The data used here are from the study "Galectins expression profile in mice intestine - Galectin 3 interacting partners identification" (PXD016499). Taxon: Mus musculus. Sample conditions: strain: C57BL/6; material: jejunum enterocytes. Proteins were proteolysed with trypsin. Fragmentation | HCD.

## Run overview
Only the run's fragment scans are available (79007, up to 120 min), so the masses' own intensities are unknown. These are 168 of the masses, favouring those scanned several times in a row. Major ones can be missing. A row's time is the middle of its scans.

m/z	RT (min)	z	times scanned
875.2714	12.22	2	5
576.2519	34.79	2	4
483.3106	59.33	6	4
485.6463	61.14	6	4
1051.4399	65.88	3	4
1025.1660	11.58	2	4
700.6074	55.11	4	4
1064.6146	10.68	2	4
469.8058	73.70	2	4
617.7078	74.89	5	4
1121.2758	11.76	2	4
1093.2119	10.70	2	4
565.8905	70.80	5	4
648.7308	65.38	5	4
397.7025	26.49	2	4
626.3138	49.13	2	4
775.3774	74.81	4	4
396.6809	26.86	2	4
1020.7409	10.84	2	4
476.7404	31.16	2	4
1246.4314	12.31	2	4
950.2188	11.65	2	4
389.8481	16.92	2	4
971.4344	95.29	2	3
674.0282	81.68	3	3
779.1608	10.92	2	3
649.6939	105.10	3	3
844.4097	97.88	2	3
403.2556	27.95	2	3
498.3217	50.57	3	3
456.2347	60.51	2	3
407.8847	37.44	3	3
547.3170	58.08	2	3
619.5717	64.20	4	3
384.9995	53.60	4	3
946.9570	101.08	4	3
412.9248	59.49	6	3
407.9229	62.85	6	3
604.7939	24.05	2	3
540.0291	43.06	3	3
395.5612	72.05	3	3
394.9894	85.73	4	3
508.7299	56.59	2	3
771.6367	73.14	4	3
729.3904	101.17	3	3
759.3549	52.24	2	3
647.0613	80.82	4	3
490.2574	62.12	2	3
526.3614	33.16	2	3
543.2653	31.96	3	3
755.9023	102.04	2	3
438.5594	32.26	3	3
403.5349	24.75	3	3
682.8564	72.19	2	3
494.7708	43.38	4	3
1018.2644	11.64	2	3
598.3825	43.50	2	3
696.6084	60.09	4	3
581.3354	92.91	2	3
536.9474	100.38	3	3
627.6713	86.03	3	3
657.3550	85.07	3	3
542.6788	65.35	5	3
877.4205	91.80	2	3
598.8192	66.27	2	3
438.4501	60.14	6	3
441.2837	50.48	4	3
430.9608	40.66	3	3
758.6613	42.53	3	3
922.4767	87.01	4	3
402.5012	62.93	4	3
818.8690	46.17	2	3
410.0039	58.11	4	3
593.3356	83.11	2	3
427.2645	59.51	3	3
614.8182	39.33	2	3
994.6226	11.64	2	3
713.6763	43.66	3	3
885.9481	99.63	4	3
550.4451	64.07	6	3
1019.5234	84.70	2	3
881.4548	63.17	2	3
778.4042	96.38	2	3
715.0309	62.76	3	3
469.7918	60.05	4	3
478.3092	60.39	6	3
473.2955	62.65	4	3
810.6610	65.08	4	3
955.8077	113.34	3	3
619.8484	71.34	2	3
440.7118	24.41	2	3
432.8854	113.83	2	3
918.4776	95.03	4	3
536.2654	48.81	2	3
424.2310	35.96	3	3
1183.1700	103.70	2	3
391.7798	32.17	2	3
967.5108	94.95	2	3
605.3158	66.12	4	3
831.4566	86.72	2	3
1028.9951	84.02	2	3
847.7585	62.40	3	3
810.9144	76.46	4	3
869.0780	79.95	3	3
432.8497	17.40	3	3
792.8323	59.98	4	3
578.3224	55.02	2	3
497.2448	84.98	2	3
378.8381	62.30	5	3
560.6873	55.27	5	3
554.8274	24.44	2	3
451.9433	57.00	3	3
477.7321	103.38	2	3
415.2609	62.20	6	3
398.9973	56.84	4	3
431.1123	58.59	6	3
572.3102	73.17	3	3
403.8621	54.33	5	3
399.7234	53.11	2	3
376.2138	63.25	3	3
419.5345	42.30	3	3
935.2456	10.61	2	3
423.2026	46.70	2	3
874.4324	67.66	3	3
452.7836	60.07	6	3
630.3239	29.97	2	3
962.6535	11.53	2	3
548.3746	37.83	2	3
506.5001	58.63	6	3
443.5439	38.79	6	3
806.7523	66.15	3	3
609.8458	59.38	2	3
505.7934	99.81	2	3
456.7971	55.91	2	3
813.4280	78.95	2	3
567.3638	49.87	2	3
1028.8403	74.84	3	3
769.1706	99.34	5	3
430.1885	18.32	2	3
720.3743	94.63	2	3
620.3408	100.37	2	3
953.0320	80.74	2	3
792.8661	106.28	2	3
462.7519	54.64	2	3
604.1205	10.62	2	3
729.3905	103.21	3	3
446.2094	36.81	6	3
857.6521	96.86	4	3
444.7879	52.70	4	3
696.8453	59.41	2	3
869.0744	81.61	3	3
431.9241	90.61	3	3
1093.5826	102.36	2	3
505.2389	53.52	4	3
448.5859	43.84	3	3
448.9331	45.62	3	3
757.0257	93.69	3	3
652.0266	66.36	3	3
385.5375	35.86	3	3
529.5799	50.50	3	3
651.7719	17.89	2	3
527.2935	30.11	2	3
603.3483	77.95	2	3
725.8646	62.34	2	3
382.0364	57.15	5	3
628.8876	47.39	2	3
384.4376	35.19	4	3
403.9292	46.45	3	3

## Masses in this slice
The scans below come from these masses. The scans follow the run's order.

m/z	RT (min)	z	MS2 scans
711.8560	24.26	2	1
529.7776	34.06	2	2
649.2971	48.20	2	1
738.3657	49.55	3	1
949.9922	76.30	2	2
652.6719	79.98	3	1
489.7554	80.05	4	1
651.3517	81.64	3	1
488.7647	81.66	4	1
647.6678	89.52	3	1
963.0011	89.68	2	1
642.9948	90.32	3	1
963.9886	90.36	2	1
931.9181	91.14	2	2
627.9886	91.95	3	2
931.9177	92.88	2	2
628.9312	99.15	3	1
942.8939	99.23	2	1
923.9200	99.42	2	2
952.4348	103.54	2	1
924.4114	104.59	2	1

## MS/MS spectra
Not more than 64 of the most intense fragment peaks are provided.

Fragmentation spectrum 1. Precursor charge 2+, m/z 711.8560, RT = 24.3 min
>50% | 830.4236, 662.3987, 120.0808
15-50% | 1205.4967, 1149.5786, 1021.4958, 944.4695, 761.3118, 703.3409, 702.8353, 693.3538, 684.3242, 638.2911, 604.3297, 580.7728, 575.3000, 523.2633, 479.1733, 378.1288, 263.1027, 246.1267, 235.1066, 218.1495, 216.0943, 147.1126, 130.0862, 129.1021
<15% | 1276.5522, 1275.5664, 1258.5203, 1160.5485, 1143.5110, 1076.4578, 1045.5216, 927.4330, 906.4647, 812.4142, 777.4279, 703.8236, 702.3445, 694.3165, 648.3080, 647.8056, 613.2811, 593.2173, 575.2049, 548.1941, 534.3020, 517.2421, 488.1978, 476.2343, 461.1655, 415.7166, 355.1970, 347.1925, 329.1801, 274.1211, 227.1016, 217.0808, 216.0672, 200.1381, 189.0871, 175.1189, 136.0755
Best candidate: C[Carbamidomethyl]LKDEDPYVRK [99%]
Identified fragments: 129.1021 y1-18 | 130.0862 y1-17 | 136.0755 Y immonium | 147.1126 y1 | 246.1267 a2 | 274.1211 b2 | 488.1978 int KDED | 517.2421 b4 | 575.3000 y9^2 | 662.3987 y5 | 703.3409 precursor-17^2 | 761.3118 b6 | 777.4279 y6 | 906.4647 y7 | 1021.4958 y8 | 1149.5786 y9
Further peaks fit a co-eluting peptide: FDDTNPEKEEAK, charge 2, m/z 711.82; its peaks: 218.1495 y2 | 263.1027 b2 | 347.1925 y3 | 378.1288 b3 | 476.2343 y4 | 479.1733 b4 | 593.2173 b5 | 604.3297 y5 | 830.4236 y7 | 944.4695 y8 | 1045.5216 y9 | 1076.4578 b9 | 1160.5485 y10 | 1205.4967 b10 | 1275.5664 y11

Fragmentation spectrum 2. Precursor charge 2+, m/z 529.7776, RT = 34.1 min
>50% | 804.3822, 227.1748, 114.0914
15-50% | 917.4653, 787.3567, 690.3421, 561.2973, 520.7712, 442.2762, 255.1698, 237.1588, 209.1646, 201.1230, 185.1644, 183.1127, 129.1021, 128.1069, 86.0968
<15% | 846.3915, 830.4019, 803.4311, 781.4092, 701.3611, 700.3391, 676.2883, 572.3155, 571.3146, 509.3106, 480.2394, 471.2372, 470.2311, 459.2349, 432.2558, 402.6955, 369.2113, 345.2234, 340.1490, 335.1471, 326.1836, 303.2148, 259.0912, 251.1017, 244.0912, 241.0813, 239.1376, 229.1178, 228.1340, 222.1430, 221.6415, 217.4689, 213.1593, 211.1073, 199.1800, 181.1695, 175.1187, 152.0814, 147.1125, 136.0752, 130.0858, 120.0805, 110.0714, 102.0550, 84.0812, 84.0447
Best candidate: no reliable match

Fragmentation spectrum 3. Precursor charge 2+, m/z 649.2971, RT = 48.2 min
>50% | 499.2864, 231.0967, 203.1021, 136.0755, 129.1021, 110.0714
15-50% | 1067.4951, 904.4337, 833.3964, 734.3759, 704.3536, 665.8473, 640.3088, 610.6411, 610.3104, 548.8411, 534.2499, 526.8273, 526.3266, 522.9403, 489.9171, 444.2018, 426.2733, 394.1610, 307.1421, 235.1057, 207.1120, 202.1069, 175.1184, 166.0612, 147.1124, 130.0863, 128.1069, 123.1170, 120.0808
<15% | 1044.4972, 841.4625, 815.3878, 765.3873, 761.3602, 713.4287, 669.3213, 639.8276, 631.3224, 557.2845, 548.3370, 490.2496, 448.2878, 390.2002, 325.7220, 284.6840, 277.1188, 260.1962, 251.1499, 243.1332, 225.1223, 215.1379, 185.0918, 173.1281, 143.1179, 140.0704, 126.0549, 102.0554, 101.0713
Best candidate: TEYAEFLHC[Carbamidomethyl]K [99%]
Identified fragments: 102.0554 E immonium | 110.0714 H immonium | 120.0808 F immonium | 129.1021 y1-18 | 130.0863 y1-17 | 136.0755 Y immonium | 147.1124 y1 | 203.1021 a2 | 207.1120 int YA-28 | 231.0967 b2 | 235.1057 int YA | 251.1499 int LH | 277.1188 int EF | 307.1421 y2 | 390.2002 int EFL | 394.1610 b3 | 444.2018 y3 | 534.2499 y8^2 | 557.2845 y4 | 704.3536 y5 | 815.3878 y6-18 | 833.3964 y6 | 904.4337 y7 | 1067.4951 y8

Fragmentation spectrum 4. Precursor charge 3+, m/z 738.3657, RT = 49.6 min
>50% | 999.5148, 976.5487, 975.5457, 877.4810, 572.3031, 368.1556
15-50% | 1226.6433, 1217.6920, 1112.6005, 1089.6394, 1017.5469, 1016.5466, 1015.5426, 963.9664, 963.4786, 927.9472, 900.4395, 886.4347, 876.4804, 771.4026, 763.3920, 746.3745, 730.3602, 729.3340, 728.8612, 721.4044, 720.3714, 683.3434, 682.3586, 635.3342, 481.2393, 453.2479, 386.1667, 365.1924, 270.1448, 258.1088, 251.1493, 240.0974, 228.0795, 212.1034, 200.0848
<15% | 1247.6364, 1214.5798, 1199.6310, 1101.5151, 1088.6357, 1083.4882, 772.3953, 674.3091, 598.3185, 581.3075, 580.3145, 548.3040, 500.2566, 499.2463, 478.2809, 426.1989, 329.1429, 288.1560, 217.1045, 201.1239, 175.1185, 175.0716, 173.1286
Best candidate: SSLATM[Oxidation]AHAQSLVEAQPNVDK [90%]
Identified fragments: 175.0716 b2 | 270.1448 b3-18 | 288.1560 b3 | 426.1989 int EAQP | 500.2566 y9^2 | 572.3031 y5 | 682.3586 y6-18 | 683.3434 y6-17 | 771.4026 y7 | 900.4395 y8 | 927.9472 y17^2 | 963.4786 y18^2 | 999.5148 y9 | 1083.4882 b11-18 | 1101.5151 b11 | 1112.6005 y10 | 1199.6310 y11 | 1214.5798 b12
Further peaks fit a co-eluting peptide: EQQIVIQSSGGLSK, charge 2, m/z 737.40; its peaks: 258.1088 b2 | 386.1667 b3 | 548.3040 y6 | 598.3185 b5 | 635.3342 y7 | 763.3920 y8 | 876.4804 y9 | 975.5457 y10 | 1088.6357 y11

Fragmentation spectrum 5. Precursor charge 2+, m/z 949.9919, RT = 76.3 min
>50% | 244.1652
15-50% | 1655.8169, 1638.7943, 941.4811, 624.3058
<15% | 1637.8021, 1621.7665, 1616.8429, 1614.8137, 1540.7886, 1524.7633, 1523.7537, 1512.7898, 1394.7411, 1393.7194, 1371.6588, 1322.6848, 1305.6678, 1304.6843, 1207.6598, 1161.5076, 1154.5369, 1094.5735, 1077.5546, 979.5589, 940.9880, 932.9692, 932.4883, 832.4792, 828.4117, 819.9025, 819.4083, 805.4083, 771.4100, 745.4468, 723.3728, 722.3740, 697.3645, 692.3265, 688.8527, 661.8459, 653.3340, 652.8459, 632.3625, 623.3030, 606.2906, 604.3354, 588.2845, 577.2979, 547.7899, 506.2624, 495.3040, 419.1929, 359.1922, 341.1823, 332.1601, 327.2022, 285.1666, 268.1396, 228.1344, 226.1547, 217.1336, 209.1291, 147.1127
Best candidate: QRPIHLSFDIDAFDPK [99%]
Identified fragments: 147.1127 y1 | 226.1547 y2-18 | 244.1652 y2 | 268.1396 b2-17 | 285.1666 b2 | 341.1823 y3-18 | 359.1922 y3 | 495.3040 b4 | 506.2624 y4 | 547.7899 b9^2 | 577.2979 y5 | 604.3354 b10^2 | 632.3625 b5 | 652.8459 b11-18^2 | 653.3340 b11-17^2 | 661.8459 b11^2 | 688.8527 b12-17^2 | 692.3265 y6 | 697.3645 b12^2 | 745.4468 b6 | 805.4083 y7 | 819.4083 b14-18^2 | 819.9025 b14-17^2 | 828.4117 b14^2 | 832.4792 b7 | 940.9880 precursor-18^2 | 941.4811 precursor-17^2 | 1077.5546 b9-17 | 1094.5735 b9 | 1154.5369 y10 | 1207.6598 b10 | 1304.6843 b11-18 | 1305.6678 b11-17 | 1322.6848 b11 | 1393.7194 b12 | 1512.7898 a13 | 1523.7537 b13-17 | 1524.7633 b13-17 M+1 | 1540.7886 b13 | 1614.8137 y14 | 1637.8021 b14-18 | 1638.7943 b14-17 | 1655.8169 b14

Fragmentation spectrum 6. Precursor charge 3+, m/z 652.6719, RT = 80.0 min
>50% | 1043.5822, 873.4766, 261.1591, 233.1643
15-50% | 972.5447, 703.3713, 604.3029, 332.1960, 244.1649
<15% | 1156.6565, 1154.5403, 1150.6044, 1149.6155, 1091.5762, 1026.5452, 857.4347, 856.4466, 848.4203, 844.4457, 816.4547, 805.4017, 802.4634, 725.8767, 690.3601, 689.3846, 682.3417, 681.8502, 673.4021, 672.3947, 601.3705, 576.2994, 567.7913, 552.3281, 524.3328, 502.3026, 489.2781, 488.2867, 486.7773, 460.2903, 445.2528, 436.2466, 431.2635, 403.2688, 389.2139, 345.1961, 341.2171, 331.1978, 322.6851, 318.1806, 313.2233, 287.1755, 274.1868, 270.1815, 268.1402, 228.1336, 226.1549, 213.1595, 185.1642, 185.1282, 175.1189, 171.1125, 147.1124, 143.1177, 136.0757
Best candidate: QRPIH[Carbamidomethyl]LSFDIDAFDPK [15%]; else [Carbamidomethyl]-QRPIHLSFDIDAFDPK [10%]; else another sequence or form [75%]
Identified fragments under the best match: 147.1124 y1 | 226.1549 y2-18 | 244.1649 y2 | 268.1402 b2-17 | 345.1961 b5^2 | 436.2466 b7-18^2 | 445.2528 b7^2 | 567.7913 b9-17^2 | 576.2994 b9^2 | 681.8502 b11-17^2 | 689.3846 b5 | 690.3601 b11^2 | 725.8767 b12^2 | 802.4634 b6 | 805.4017 y7 | 848.4203 b14-17^2 | 1154.5403 y10

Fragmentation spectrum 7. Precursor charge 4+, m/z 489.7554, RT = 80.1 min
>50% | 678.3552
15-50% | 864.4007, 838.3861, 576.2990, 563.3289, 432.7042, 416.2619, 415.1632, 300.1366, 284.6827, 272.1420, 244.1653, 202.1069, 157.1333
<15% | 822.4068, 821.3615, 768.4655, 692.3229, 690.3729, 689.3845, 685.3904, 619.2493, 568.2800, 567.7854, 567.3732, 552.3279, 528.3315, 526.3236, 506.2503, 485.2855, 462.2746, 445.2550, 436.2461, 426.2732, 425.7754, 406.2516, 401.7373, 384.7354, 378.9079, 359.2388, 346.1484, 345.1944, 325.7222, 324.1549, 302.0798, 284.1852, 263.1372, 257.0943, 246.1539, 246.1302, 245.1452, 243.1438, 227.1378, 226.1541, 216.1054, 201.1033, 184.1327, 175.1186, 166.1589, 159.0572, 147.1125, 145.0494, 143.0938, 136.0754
Best candidate: [Carbamidomethyl]-QRPIHLSFDIDAFDPK [30%]; else another sequence or form [70%]
Identified fragments: 147.1125 y1 | 226.1541 y2-18 | 227.1378 y2-17 | 244.1653 y2 | 345.1944 b5^2 | 401.7373 b6^2 | 436.2461 b7-18^2 | 445.2550 b7^2 | 552.3279 b4 | 567.7854 b9-17^2 | 576.2990 b9^2 | 689.3845 b5 | 692.3229 y6

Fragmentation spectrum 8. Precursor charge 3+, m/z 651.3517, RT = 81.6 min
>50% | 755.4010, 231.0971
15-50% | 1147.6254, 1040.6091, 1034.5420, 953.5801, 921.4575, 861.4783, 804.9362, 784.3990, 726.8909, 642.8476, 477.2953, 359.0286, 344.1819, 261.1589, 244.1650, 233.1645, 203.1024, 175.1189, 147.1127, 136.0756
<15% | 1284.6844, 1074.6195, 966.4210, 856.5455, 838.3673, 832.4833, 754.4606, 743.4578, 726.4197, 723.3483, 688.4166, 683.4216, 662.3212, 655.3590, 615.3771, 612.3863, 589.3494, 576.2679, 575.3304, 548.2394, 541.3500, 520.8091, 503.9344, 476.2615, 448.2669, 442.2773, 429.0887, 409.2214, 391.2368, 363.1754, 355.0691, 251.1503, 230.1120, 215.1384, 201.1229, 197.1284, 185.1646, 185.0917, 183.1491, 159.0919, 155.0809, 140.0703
Best candidate: TELVGPAHLIHEFVAYR [99%]
Identified fragments: 136.0756 Y immonium | 155.0809 int GP | 175.1189 y1 | 203.1024 a2 | 231.0971 b2 | 251.1503 int HL | 344.1819 b3 | 363.1754 int GPAH | 409.2214 y3 | 642.8476 y10^2 | 655.3590 y5 | 726.8909 y12^2 | 755.4010 y13^2 | 784.3990 y6 | 804.9362 y14^2 | 861.4783 y15^2 | 921.4575 y7 | 1034.5420 y8 | 1147.6254 y9 | 1284.6844 y10

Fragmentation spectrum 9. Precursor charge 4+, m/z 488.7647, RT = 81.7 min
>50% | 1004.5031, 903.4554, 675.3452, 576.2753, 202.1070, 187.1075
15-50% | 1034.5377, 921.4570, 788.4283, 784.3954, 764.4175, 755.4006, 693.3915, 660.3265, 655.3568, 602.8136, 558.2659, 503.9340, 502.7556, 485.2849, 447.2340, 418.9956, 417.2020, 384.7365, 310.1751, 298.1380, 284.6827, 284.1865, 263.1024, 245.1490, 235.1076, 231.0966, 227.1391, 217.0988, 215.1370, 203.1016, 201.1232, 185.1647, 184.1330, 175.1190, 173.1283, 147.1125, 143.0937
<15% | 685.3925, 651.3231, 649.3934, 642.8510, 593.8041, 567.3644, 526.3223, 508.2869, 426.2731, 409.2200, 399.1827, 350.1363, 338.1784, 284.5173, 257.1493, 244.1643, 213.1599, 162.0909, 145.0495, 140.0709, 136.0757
The same neutral mass as scan 8, in a different charge state and at about the same time. Shared peaks include scan 8's y1, y3, y5, y6, y7, y8, y10^2 and y13^2.
Best candidate: TELVGPAHLIHEFVAYR [99%]
Identified fragments: 136.0757 Y immonium | 175.1190 y1 | 203.1016 a2 | 231.0966 b2 | 338.1784 y2 | 409.2200 y3 | 503.9340 y13^3 | 508.2869 y4 | 642.8510 y10^2 | 655.3568 y5 | 755.4006 y13^2 | 784.3954 y6 | 903.4554 y7-18 | 921.4570 y7 | 1034.5377 y8
Further peaks fit a co-eluting peptide: FDSLTDLVEHYK, charge 3, m/z 489.58; its peaks: 147.1125 y1 | 263.1024 b2 | 310.1751 y2 | 350.1363 b3 | 447.2340 y3 | 576.2753 y4 | 675.3452 y5 | 788.4283 y6 | 1004.5031 y8

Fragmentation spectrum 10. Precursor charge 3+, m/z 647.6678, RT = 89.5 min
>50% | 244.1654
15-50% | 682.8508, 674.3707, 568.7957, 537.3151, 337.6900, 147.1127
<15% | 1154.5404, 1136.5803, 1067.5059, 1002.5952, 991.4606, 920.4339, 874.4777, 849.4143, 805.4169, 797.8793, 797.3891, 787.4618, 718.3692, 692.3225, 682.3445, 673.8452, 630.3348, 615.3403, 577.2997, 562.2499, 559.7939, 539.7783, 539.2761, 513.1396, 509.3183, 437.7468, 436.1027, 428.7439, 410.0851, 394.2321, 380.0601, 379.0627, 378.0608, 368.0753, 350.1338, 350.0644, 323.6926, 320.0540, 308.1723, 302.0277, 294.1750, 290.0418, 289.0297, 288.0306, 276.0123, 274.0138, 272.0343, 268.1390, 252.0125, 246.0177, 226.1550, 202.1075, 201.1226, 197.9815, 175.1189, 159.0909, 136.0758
Compared with scan 5, the neutral mass is about 42.01 Da heavier. Shared peaks include scan 5's y1, y2, y5, y6, y7 and y10. Moved by the same mass: scan 5's b4 to 537.3151, b5 to 674.3707, b6 to 787.4618, b7 to 874.4777, b9 to 1136.5803.
Best candidate: [Acetyl]-QRPIHLSFDIDAFDPK [75%]; else another sequence or form [25%]
Identified fragments: 147.1127 y1 | 201.1226 int LS | 226.1550 y2-18 | 244.1654 y2 | 337.6900 b5^2 | 350.1338 int SFD | 394.2321 b6^2 | 428.7439 b7-18^2 | 437.7468 b7^2 | 509.3183 a4 | 537.3151 b4 | 559.7939 b9-18^2 | 568.7957 b9^2 | 577.2997 y5 | 673.8452 b11-18^2 | 674.3707 b5 | 682.8508 b11^2 | 692.3225 y6 | 718.3692 b12^2 | 787.4618 b6 | 805.4169 y7 | 849.4143 b14^2 | 874.4777 b7 | 920.4339 y8 | 1067.5059 y9 | 1136.5803 b9 | 1154.5404 y10

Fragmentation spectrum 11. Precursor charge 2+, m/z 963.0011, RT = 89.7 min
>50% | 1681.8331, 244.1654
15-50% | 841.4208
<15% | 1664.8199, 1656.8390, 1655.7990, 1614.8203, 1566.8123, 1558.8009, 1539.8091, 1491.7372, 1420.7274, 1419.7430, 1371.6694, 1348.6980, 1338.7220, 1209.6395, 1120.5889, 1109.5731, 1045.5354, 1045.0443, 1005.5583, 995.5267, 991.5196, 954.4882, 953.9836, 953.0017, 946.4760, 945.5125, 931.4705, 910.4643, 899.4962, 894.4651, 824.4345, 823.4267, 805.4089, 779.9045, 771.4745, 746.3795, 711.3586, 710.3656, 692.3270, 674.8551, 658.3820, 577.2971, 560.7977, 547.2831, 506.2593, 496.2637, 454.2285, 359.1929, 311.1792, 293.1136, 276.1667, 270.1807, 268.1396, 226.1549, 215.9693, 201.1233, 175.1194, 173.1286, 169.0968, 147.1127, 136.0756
Compared with scan 5, the neutral mass is about 26.02 Da heavier. The peaks in common include that scan's y1, y2, y3, y4, y5, y6, y7 and y14. Moved by the same mass, divided by the ion's charge: that scan's b2 to 311.1792, b5 to 658.3820, b9 to 1120.5889, b9^2 to 560.7977, b11 to 1348.6980.
Best candidate: [Delta:H(2)C(2)]-QRPIHLSFDIDAFDPK [90%]
Identified fragments: 147.1127 y1 | 173.1286 int LS-28 | 201.1233 int LS | 226.1549 y2-18 | 244.1654 y2 | 311.1792 b2 | 359.1929 y3 | 506.2593 y4 | 560.7977 b9^2 | 577.2971 y5 | 658.3820 b5 | 674.8551 b11^2 | 692.3270 y6 | 710.3656 b12^2 | 805.4089 y7 | 841.4208 b14^2 | 953.9836 precursor-18^2 | 954.4882 precursor-17^2 | 1005.5583 b8 | 1120.5889 b9 | 1348.6980 b11 | 1419.7430 b12 | 1566.8123 b13 | 1614.8203 y14 | 1664.8199 b14-17 | 1681.8331 b14

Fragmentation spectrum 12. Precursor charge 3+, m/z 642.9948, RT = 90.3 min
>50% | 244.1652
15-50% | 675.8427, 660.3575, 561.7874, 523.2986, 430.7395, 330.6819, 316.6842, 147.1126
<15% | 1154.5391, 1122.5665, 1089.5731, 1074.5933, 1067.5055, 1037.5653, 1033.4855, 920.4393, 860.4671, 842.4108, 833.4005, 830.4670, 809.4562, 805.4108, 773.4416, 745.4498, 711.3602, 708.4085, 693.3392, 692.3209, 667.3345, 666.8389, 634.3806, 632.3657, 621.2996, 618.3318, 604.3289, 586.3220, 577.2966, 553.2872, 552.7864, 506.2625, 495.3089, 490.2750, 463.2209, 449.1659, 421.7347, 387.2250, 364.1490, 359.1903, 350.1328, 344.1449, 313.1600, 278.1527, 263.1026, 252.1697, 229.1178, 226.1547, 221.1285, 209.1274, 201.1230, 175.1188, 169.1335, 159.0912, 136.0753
Against scan 5, the neutral mass is about 27.99 Da heavier. Recurring here: scan 5's y1, y2, y3, y4, y5, y6, y7 and y10. Moved by the same mass: scan 5's b2 to 313.1600, b4 to 523.2986, b5 to 660.3575, b6 to 773.4416, b7 to 860.4671.
Best candidate: [Formyl]-QRPIHLSFDIDAFDPK [90%]
Identified fragments: 147.1126 y1 | 201.1230 int LS | 226.1547 y2-18 | 229.1178 int DI | 244.1652 y2 | 263.1026 int FD | 313.1600 b2 | 330.6819 b5^2 | 344.1449 int DID | 350.1328 int SFD | 359.1903 y3 | 387.2250 b6^2 | 421.7347 b7-18^2 | 430.7395 b7^2 | 449.1659 int DAFD | 463.2209 int LSFD | 506.2625 y4 | 523.2986 b4 | 552.7864 b9-18^2 | 553.2872 b9-18^2 M+1 | 561.7874 b9^2 | 577.2966 y5 | 618.3318 b10^2 | 632.3657 a5 | 660.3575 b5 | 666.8389 b11-18^2 | 667.3345 b11-17^2 | 675.8427 b11^2 | 692.3209 y6 | 711.3602 b12^2 | 745.4498 a6 | 773.4416 b6 | 805.4108 y7 | 833.4005 b14-18^2 | 842.4108 b14^2 | 860.4671 b7 | 920.4393 y8 | 1067.5055 y9 | 1122.5665 b9 | 1154.5391 y10

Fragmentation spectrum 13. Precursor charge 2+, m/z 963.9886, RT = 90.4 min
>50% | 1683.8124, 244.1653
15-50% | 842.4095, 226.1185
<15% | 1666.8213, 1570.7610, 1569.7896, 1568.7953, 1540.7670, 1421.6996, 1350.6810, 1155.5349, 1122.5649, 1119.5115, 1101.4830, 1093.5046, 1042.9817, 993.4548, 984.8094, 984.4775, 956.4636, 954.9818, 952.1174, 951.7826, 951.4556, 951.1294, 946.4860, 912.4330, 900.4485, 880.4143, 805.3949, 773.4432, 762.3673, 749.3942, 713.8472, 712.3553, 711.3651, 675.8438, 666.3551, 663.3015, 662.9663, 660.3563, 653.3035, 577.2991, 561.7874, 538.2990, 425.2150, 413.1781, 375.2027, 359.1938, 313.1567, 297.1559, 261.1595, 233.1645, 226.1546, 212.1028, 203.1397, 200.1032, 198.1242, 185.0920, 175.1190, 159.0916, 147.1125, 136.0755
Same neutral mass as scan 12, in a different charge state and at about the same time. Shared peaks include that scan's b9^2, b11^2, b12^2, b14^2, y1, y2, y3 and y5.
Best candidate: [Formyl]-QRPIHLSFDIDAFDPK [90%]
Identified fragments: 147.1125 y1 | 226.1546 y2-18 | 244.1653 y2 | 313.1567 b2 | 359.1938 y3 | 561.7874 b9^2 | 577.2991 y5 | 660.3563 b5 | 675.8438 b11^2 | 711.3651 b12^2 | 773.4432 b6 | 842.4095 b14^2 | 954.9818 precursor-18^2 | 1122.5649 b9 | 1350.6810 b11 | 1421.6996 b12 | 1568.7953 b13 | 1569.7896 b13 M+1 | 1683.8124 b14

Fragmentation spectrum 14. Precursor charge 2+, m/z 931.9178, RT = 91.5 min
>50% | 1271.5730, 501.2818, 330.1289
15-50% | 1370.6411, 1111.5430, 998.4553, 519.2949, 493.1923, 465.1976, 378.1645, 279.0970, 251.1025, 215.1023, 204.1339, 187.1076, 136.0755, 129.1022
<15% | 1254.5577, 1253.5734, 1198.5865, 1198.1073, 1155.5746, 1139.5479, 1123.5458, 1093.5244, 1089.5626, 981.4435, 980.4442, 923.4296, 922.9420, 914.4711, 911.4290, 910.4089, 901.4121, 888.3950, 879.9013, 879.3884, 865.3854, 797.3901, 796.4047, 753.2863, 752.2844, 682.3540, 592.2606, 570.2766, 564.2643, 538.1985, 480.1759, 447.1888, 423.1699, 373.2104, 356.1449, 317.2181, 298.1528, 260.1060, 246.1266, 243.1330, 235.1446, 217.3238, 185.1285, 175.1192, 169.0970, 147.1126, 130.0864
Best candidate: DVDYVC[Carbamidomethyl]ISDNYW[Oxidation]LGK [90%]
Identified fragments: 129.1022 y1-18 | 130.0864 y1-17 | 136.0755 Y immonium | 147.1126 y1 | 187.1076 a2 | 204.1339 y2 | 215.1023 b2 | 251.1025 int DY-28 | 260.1060 int VC[Carbamidomethyl] | 279.0970 int DY | 317.2181 y3 | 330.1289 b3 | 378.1645 int VDY | 423.1699 int YVC[Carbamidomethyl] | 465.1976 a4 | 493.1923 b4 | 501.2818 y4-18 | 519.2949 y4 | 538.1985 int DYVC[Carbamidomethyl] | 564.2643 a5 | 592.2606 b5 | 682.3540 y5 | 752.2844 b6 | 796.4047 y6 | 911.4290 y7 | 980.4442 y8-18 | 981.4435 y8-18 M+1 | 998.4553 y8 | 1093.5244 y9-18 | 1111.5430 y9 | 1271.5730 y10 | 1370.6411 y11

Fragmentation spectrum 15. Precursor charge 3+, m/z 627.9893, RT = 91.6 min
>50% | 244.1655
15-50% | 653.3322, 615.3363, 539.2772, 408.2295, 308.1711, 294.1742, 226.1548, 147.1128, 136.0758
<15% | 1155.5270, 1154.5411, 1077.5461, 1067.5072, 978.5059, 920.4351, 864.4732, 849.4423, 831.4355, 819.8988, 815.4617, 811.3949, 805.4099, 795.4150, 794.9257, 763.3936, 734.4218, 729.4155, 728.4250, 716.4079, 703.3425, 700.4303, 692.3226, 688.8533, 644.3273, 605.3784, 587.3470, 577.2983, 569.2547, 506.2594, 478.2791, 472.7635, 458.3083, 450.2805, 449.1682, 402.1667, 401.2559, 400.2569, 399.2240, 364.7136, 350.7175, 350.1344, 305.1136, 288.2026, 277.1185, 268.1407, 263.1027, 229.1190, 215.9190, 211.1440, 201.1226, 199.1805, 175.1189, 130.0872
Relative to scan 5, the neutral mass is about 17.02 Da lighter. Recurring here: scan 5's y1, y2, y4, y5, y6, y7 and y10. Moved by the same mass: scan 5's b2 to 268.1407, b4 to 478.2791, b5 to 615.3363, b6 to 728.4250, b9 to 1077.5461.
Best candidate: [Gln->pyro-Glu]-QRPIHLSFDIDAFDPK [99%]
Identified fragments: 130.0872 y1-17 | 147.1128 y1 | 201.1226 int LS | 211.1440 int PI | 226.1548 y2-18 | 229.1190 int DI | 244.1655 y2 | 263.1027 int FD | 268.1407 b2 | 308.1711 b5^2 | 350.1344 int SFD | 364.7136 b6^2 | 399.2240 b7-18^2 | 408.2295 b7^2 | 449.1682 int DAFD | 450.2805 a4 | 472.7635 b8-18^2 | 478.2791 b4 | 506.2594 y4 | 539.2772 b9^2 | 569.2547 y10-17^2 | 577.2983 y5 | 615.3363 b5 | 644.3273 b11-18^2 | 653.3322 b11^2 | 688.8533 b12^2 | 692.3226 y6 | 700.4303 a6 | 728.4250 b6 | 805.4099 y7 | 819.8988 b14^2 | 920.4351 y8 | 1067.5072 y9 | 1077.5461 b9 | 1154.5411 y10

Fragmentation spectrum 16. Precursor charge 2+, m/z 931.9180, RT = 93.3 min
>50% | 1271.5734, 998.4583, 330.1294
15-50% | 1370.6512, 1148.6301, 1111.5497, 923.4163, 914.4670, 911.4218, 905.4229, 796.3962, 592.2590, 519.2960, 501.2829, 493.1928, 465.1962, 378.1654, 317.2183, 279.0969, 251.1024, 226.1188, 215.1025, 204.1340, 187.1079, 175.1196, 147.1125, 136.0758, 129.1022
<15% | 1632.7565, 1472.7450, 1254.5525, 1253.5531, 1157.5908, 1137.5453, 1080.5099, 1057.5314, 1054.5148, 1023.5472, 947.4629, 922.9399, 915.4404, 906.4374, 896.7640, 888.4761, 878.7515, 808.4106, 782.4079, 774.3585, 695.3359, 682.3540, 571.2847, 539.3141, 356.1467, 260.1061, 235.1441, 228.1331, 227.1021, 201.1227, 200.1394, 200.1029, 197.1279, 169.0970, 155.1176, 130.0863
The same precursor as scan 14, but 2 min later. Recurring here: that scan's y4, y5, y6, y7, y8, y9, y10 and y11.
Best candidate: DVDYVC[Carbamidomethyl]ISDNYW[Oxidation]LGK [90%]
Identified fragments: 129.1022 y1-18 | 130.0863 y1-17 | 136.0758 Y immonium | 147.1125 y1 | 187.1079 a2 | 201.1227 int IS | 204.1340 y2 | 215.1025 b2 | 251.1024 int DY-28 | 260.1061 int VC[Carbamidomethyl] | 279.0969 int DY | 317.2183 y3 | 330.1294 b3 | 378.1654 int VDY | 465.1962 a4 | 493.1928 b4 | 501.2829 y4-18 | 519.2960 y4 | 592.2590 b5 | 682.3540 y5 | 796.3962 y6 | 911.4218 y7 | 998.4583 y8 | 1111.5497 y9 | 1253.5531 y10-18 | 1254.5525 y10-17 | 1271.5734 y10 | 1370.6512 y11

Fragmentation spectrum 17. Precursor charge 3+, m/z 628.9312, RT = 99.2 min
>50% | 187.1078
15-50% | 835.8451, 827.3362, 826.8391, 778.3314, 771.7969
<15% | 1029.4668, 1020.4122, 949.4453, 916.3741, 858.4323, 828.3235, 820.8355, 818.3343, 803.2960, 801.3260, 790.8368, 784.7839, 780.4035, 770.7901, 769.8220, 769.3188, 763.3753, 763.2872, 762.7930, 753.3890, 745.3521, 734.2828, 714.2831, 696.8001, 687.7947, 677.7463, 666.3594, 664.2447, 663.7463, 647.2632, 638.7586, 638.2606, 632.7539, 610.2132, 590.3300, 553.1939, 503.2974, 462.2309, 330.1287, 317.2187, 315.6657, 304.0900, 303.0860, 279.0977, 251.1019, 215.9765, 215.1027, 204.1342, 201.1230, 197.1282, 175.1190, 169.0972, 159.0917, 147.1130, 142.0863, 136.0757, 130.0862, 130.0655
Against scan 16, the neutral mass is about 21.95 Da heavier. Recurring here: scan 16's b2, b3, y1, y2 and y3. Moved by the same mass: scan 16's y8 to 1020.4122.
Best candidate: DVDYVC[Carbamidomethyl]ISDNYWLGK plus a calcium ion in place of two protons (+37.947 Da), site not determined [90%]
Identified fragments: 130.0862 y1-17 | 136.0757 Y immonium | 147.1130 y1 | 159.0917 W immonium | 187.1078 a2 | 201.1230 int IS | 204.1342 y2 | 215.1027 b2 | 251.1019 int DY-28 | 279.0977 int DY | 317.2187 y3 | 330.1287 b3 | 503.2974 y4 | 638.2606 y10-18^2 | 638.7586 y10-17^2 | 647.2632 y10^2 | 666.3594 y5 | 687.7947 y11-18^2 | 696.8001 y11^2 | 734.2828 b6-18 | 763.3753 y6-17 | 769.3188 y12-18^2 | 769.8220 y12-17^2 | 778.3314 y12^2 | 780.4035 y6 | 826.8391 y13-18^2 | 827.3362 y13-17^2 | 835.8451 y13^2 | 1020.4122 y8

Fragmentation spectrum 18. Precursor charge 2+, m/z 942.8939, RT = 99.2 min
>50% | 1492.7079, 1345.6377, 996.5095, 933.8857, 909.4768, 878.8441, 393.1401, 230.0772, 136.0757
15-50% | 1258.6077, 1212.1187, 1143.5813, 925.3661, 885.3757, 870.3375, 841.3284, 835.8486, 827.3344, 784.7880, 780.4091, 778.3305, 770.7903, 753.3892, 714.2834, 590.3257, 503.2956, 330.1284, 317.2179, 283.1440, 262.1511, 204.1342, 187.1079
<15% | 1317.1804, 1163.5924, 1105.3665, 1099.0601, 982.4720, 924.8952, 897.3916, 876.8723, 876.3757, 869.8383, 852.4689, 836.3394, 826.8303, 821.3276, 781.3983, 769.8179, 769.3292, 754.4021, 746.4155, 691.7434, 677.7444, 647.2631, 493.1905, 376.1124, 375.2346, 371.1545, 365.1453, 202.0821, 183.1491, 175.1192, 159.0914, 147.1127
The same neutral mass as scan 17, at another charge and at about the same time. Recurring here: that scan's y1, y2, y3, y4, y6, y10^2, y12^2 and y13^2.
Best candidate: DVDYVC[Carbamidomethyl]ISDNYWLGK with a calcium ion in place of two protons (+37.947 Da); the site is not settled [90%]
Identified fragments: 136.0757 Y immonium | 147.1127 y1 | 159.0914 W immonium | 187.1079 a2 | 204.1342 y2 | 317.2179 y3 | 330.1284 b3 | 493.1905 b4 | 503.2956 y4 | 647.2631 y10^2 | 769.3292 y12-18^2 | 769.8179 y12-17^2 | 778.3305 y12^2 | 780.4091 y6 | 826.8303 y13-18^2 | 827.3344 y13-17^2 | 835.8486 y13^2 | 876.3757 y14-18^2 | 876.8723 y14-17^2 | 885.3757 y14^2 | 933.8857 precursor-18^2 | 1105.3665 b9

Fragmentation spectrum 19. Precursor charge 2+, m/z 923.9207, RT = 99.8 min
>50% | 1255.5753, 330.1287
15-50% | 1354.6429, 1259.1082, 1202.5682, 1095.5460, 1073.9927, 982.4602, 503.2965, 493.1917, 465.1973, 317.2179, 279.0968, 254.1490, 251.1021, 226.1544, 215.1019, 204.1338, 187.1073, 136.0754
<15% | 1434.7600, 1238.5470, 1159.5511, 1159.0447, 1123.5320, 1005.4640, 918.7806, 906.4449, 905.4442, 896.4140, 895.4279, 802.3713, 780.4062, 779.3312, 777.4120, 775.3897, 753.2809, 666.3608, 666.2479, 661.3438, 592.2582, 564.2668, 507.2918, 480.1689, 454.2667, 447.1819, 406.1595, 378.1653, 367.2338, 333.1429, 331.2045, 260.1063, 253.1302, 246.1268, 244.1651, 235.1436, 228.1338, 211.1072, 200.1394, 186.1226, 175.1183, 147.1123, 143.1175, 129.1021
Compared with scan 14, the neutral mass is about 15.99 Da lighter. The peaks in common include scan 14's b2, b3, b4, b5, y1, y2 and y3. Shifted by that mass: that scan's y4 to 503.2965, y5 to 666.3608, y6 to 780.4062, y7 to 895.4279, y8 to 982.4602.
Best candidate: DVDYVC[Carbamidomethyl]ISDNYWLGK [99%]
Identified fragments: 129.1021 y1-18 | 136.0754 Y immonium | 147.1123 y1 | 186.1226 y2-18 | 187.1073 a2 | 204.1338 y2 | 215.1019 b2 | 251.1021 int DY-28 | 260.1063 int VC[Carbamidomethyl] | 279.0968 int DY | 317.2179 y3 | 330.1287 b3 | 378.1653 int VDY | 465.1973 a4 | 480.1689 int SDNY | 493.1917 b4 | 503.2965 y4 | 564.2668 a5 | 592.2582 b5 | 666.3608 y5 | 780.4062 y6 | 895.4279 y7 | 982.4602 y8 | 1095.5460 y9 | 1238.5470 y10-17 | 1255.5753 y10 | 1354.6429 y11

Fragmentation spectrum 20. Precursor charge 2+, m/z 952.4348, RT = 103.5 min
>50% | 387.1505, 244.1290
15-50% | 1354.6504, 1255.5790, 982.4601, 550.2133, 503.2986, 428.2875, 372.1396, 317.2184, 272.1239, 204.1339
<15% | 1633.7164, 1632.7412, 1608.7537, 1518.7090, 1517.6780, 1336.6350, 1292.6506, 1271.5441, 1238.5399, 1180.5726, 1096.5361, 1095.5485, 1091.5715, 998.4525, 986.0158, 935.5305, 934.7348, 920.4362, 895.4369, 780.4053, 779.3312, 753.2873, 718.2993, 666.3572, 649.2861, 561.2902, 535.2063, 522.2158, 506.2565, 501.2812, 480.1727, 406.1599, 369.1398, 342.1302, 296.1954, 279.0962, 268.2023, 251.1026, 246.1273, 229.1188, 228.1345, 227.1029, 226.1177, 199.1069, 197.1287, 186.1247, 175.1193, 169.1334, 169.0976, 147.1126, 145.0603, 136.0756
Best candidate: [Carbamidomethyl]-DVDYVC[Carbamidomethyl]ISDNYWLGK [45%]; else D[Carbamidomethyl]VDYVC[Carbamidomethyl]ISDNYWLGK [25%]; else another sequence or form [30%]
Identified fragments under the best match: 136.0756 Y immonium | 145.0603 a1 | 147.1126 y1 | 186.1247 y2-18 | 204.1339 y2 | 244.1290 a2 | 251.1026 int DY-28 | 272.1239 b2 | 279.0962 int DY | 317.2184 y3 | 369.1398 b3-18 | 387.1505 b3 | 480.1727 int SDNY | 503.2986 y4 | 522.2158 a4 | 550.2133 b4 | 649.2861 b5 | 666.3572 y5 | 780.4053 y6 | 895.4369 y7 | 982.4601 y8 | 1095.5485 y9 | 1238.5399 y10-17 | 1255.5790 y10 | 1336.6350 y11-18 | 1354.6504 y11 | 1632.7412 y13

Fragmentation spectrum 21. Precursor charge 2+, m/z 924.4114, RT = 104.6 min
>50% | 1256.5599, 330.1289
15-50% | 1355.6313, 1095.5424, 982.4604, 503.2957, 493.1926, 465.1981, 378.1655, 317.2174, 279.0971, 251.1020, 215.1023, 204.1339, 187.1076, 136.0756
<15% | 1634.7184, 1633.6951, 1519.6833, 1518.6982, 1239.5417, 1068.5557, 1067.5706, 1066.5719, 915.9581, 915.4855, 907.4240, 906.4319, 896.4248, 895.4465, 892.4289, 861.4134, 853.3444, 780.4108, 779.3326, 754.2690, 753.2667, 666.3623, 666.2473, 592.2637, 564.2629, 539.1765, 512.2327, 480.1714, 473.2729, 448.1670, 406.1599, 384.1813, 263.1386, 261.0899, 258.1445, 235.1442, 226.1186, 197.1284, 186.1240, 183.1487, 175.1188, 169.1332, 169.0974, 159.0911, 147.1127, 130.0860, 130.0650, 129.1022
Best candidate: none found

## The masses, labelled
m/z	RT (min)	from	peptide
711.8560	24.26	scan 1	C[Carbamidomethyl]LKDEDPYVRK
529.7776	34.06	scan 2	unassigned
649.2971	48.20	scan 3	TEYAEFLHC[Carbamidomethyl]K
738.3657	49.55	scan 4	SSLATM[Oxidation]AHAQSLVEAQPNVDK
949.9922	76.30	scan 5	QRPIHLSFDIDAFDPK
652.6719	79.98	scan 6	QRPIH[Carbamidomethyl]LSFDIDAFDPK (only a guess)
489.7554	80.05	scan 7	[Carbamidomethyl]-QRPIHLSFDIDAFDPK (only a guess)
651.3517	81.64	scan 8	TELVGPAHLIHEFVAYR
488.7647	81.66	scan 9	TELVGPAHLIHEFVAYR
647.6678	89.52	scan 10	[Acetyl]-QRPIHLSFDIDAFDPK (uncertain)
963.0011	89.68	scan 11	[Delta:H(2)C(2)]-QRPIHLSFDIDAFDPK
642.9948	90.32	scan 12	[Formyl]-QRPIHLSFDIDAFDPK
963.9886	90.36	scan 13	[Formyl]-QRPIHLSFDIDAFDPK
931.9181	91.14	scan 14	DVDYVC[Carbamidomethyl]ISDNYW[Oxidation]LGK
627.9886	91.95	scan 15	[Gln->pyro-Glu]-QRPIHLSFDIDAFDPK
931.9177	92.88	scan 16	DVDYVC[Carbamidomethyl]ISDNYW[Oxidation]LGK
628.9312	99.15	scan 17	DVDYVC[Carbamidomethyl]ISDNYWLGK and a calcium ion in place of two protons (+37.947 Da), position not fixed by the fragments
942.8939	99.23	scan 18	DVDYVC[Carbamidomethyl]ISDNYWLGK, carrying a calcium ion in place of two protons (+37.947 Da) at an undetermined site
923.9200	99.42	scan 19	DVDYVC[Carbamidomethyl]ISDNYWLGK
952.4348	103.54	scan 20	[Carbamidomethyl]-DVDYVC[Carbamidomethyl]ISDNYWLGK (only a guess)
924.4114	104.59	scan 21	unassigned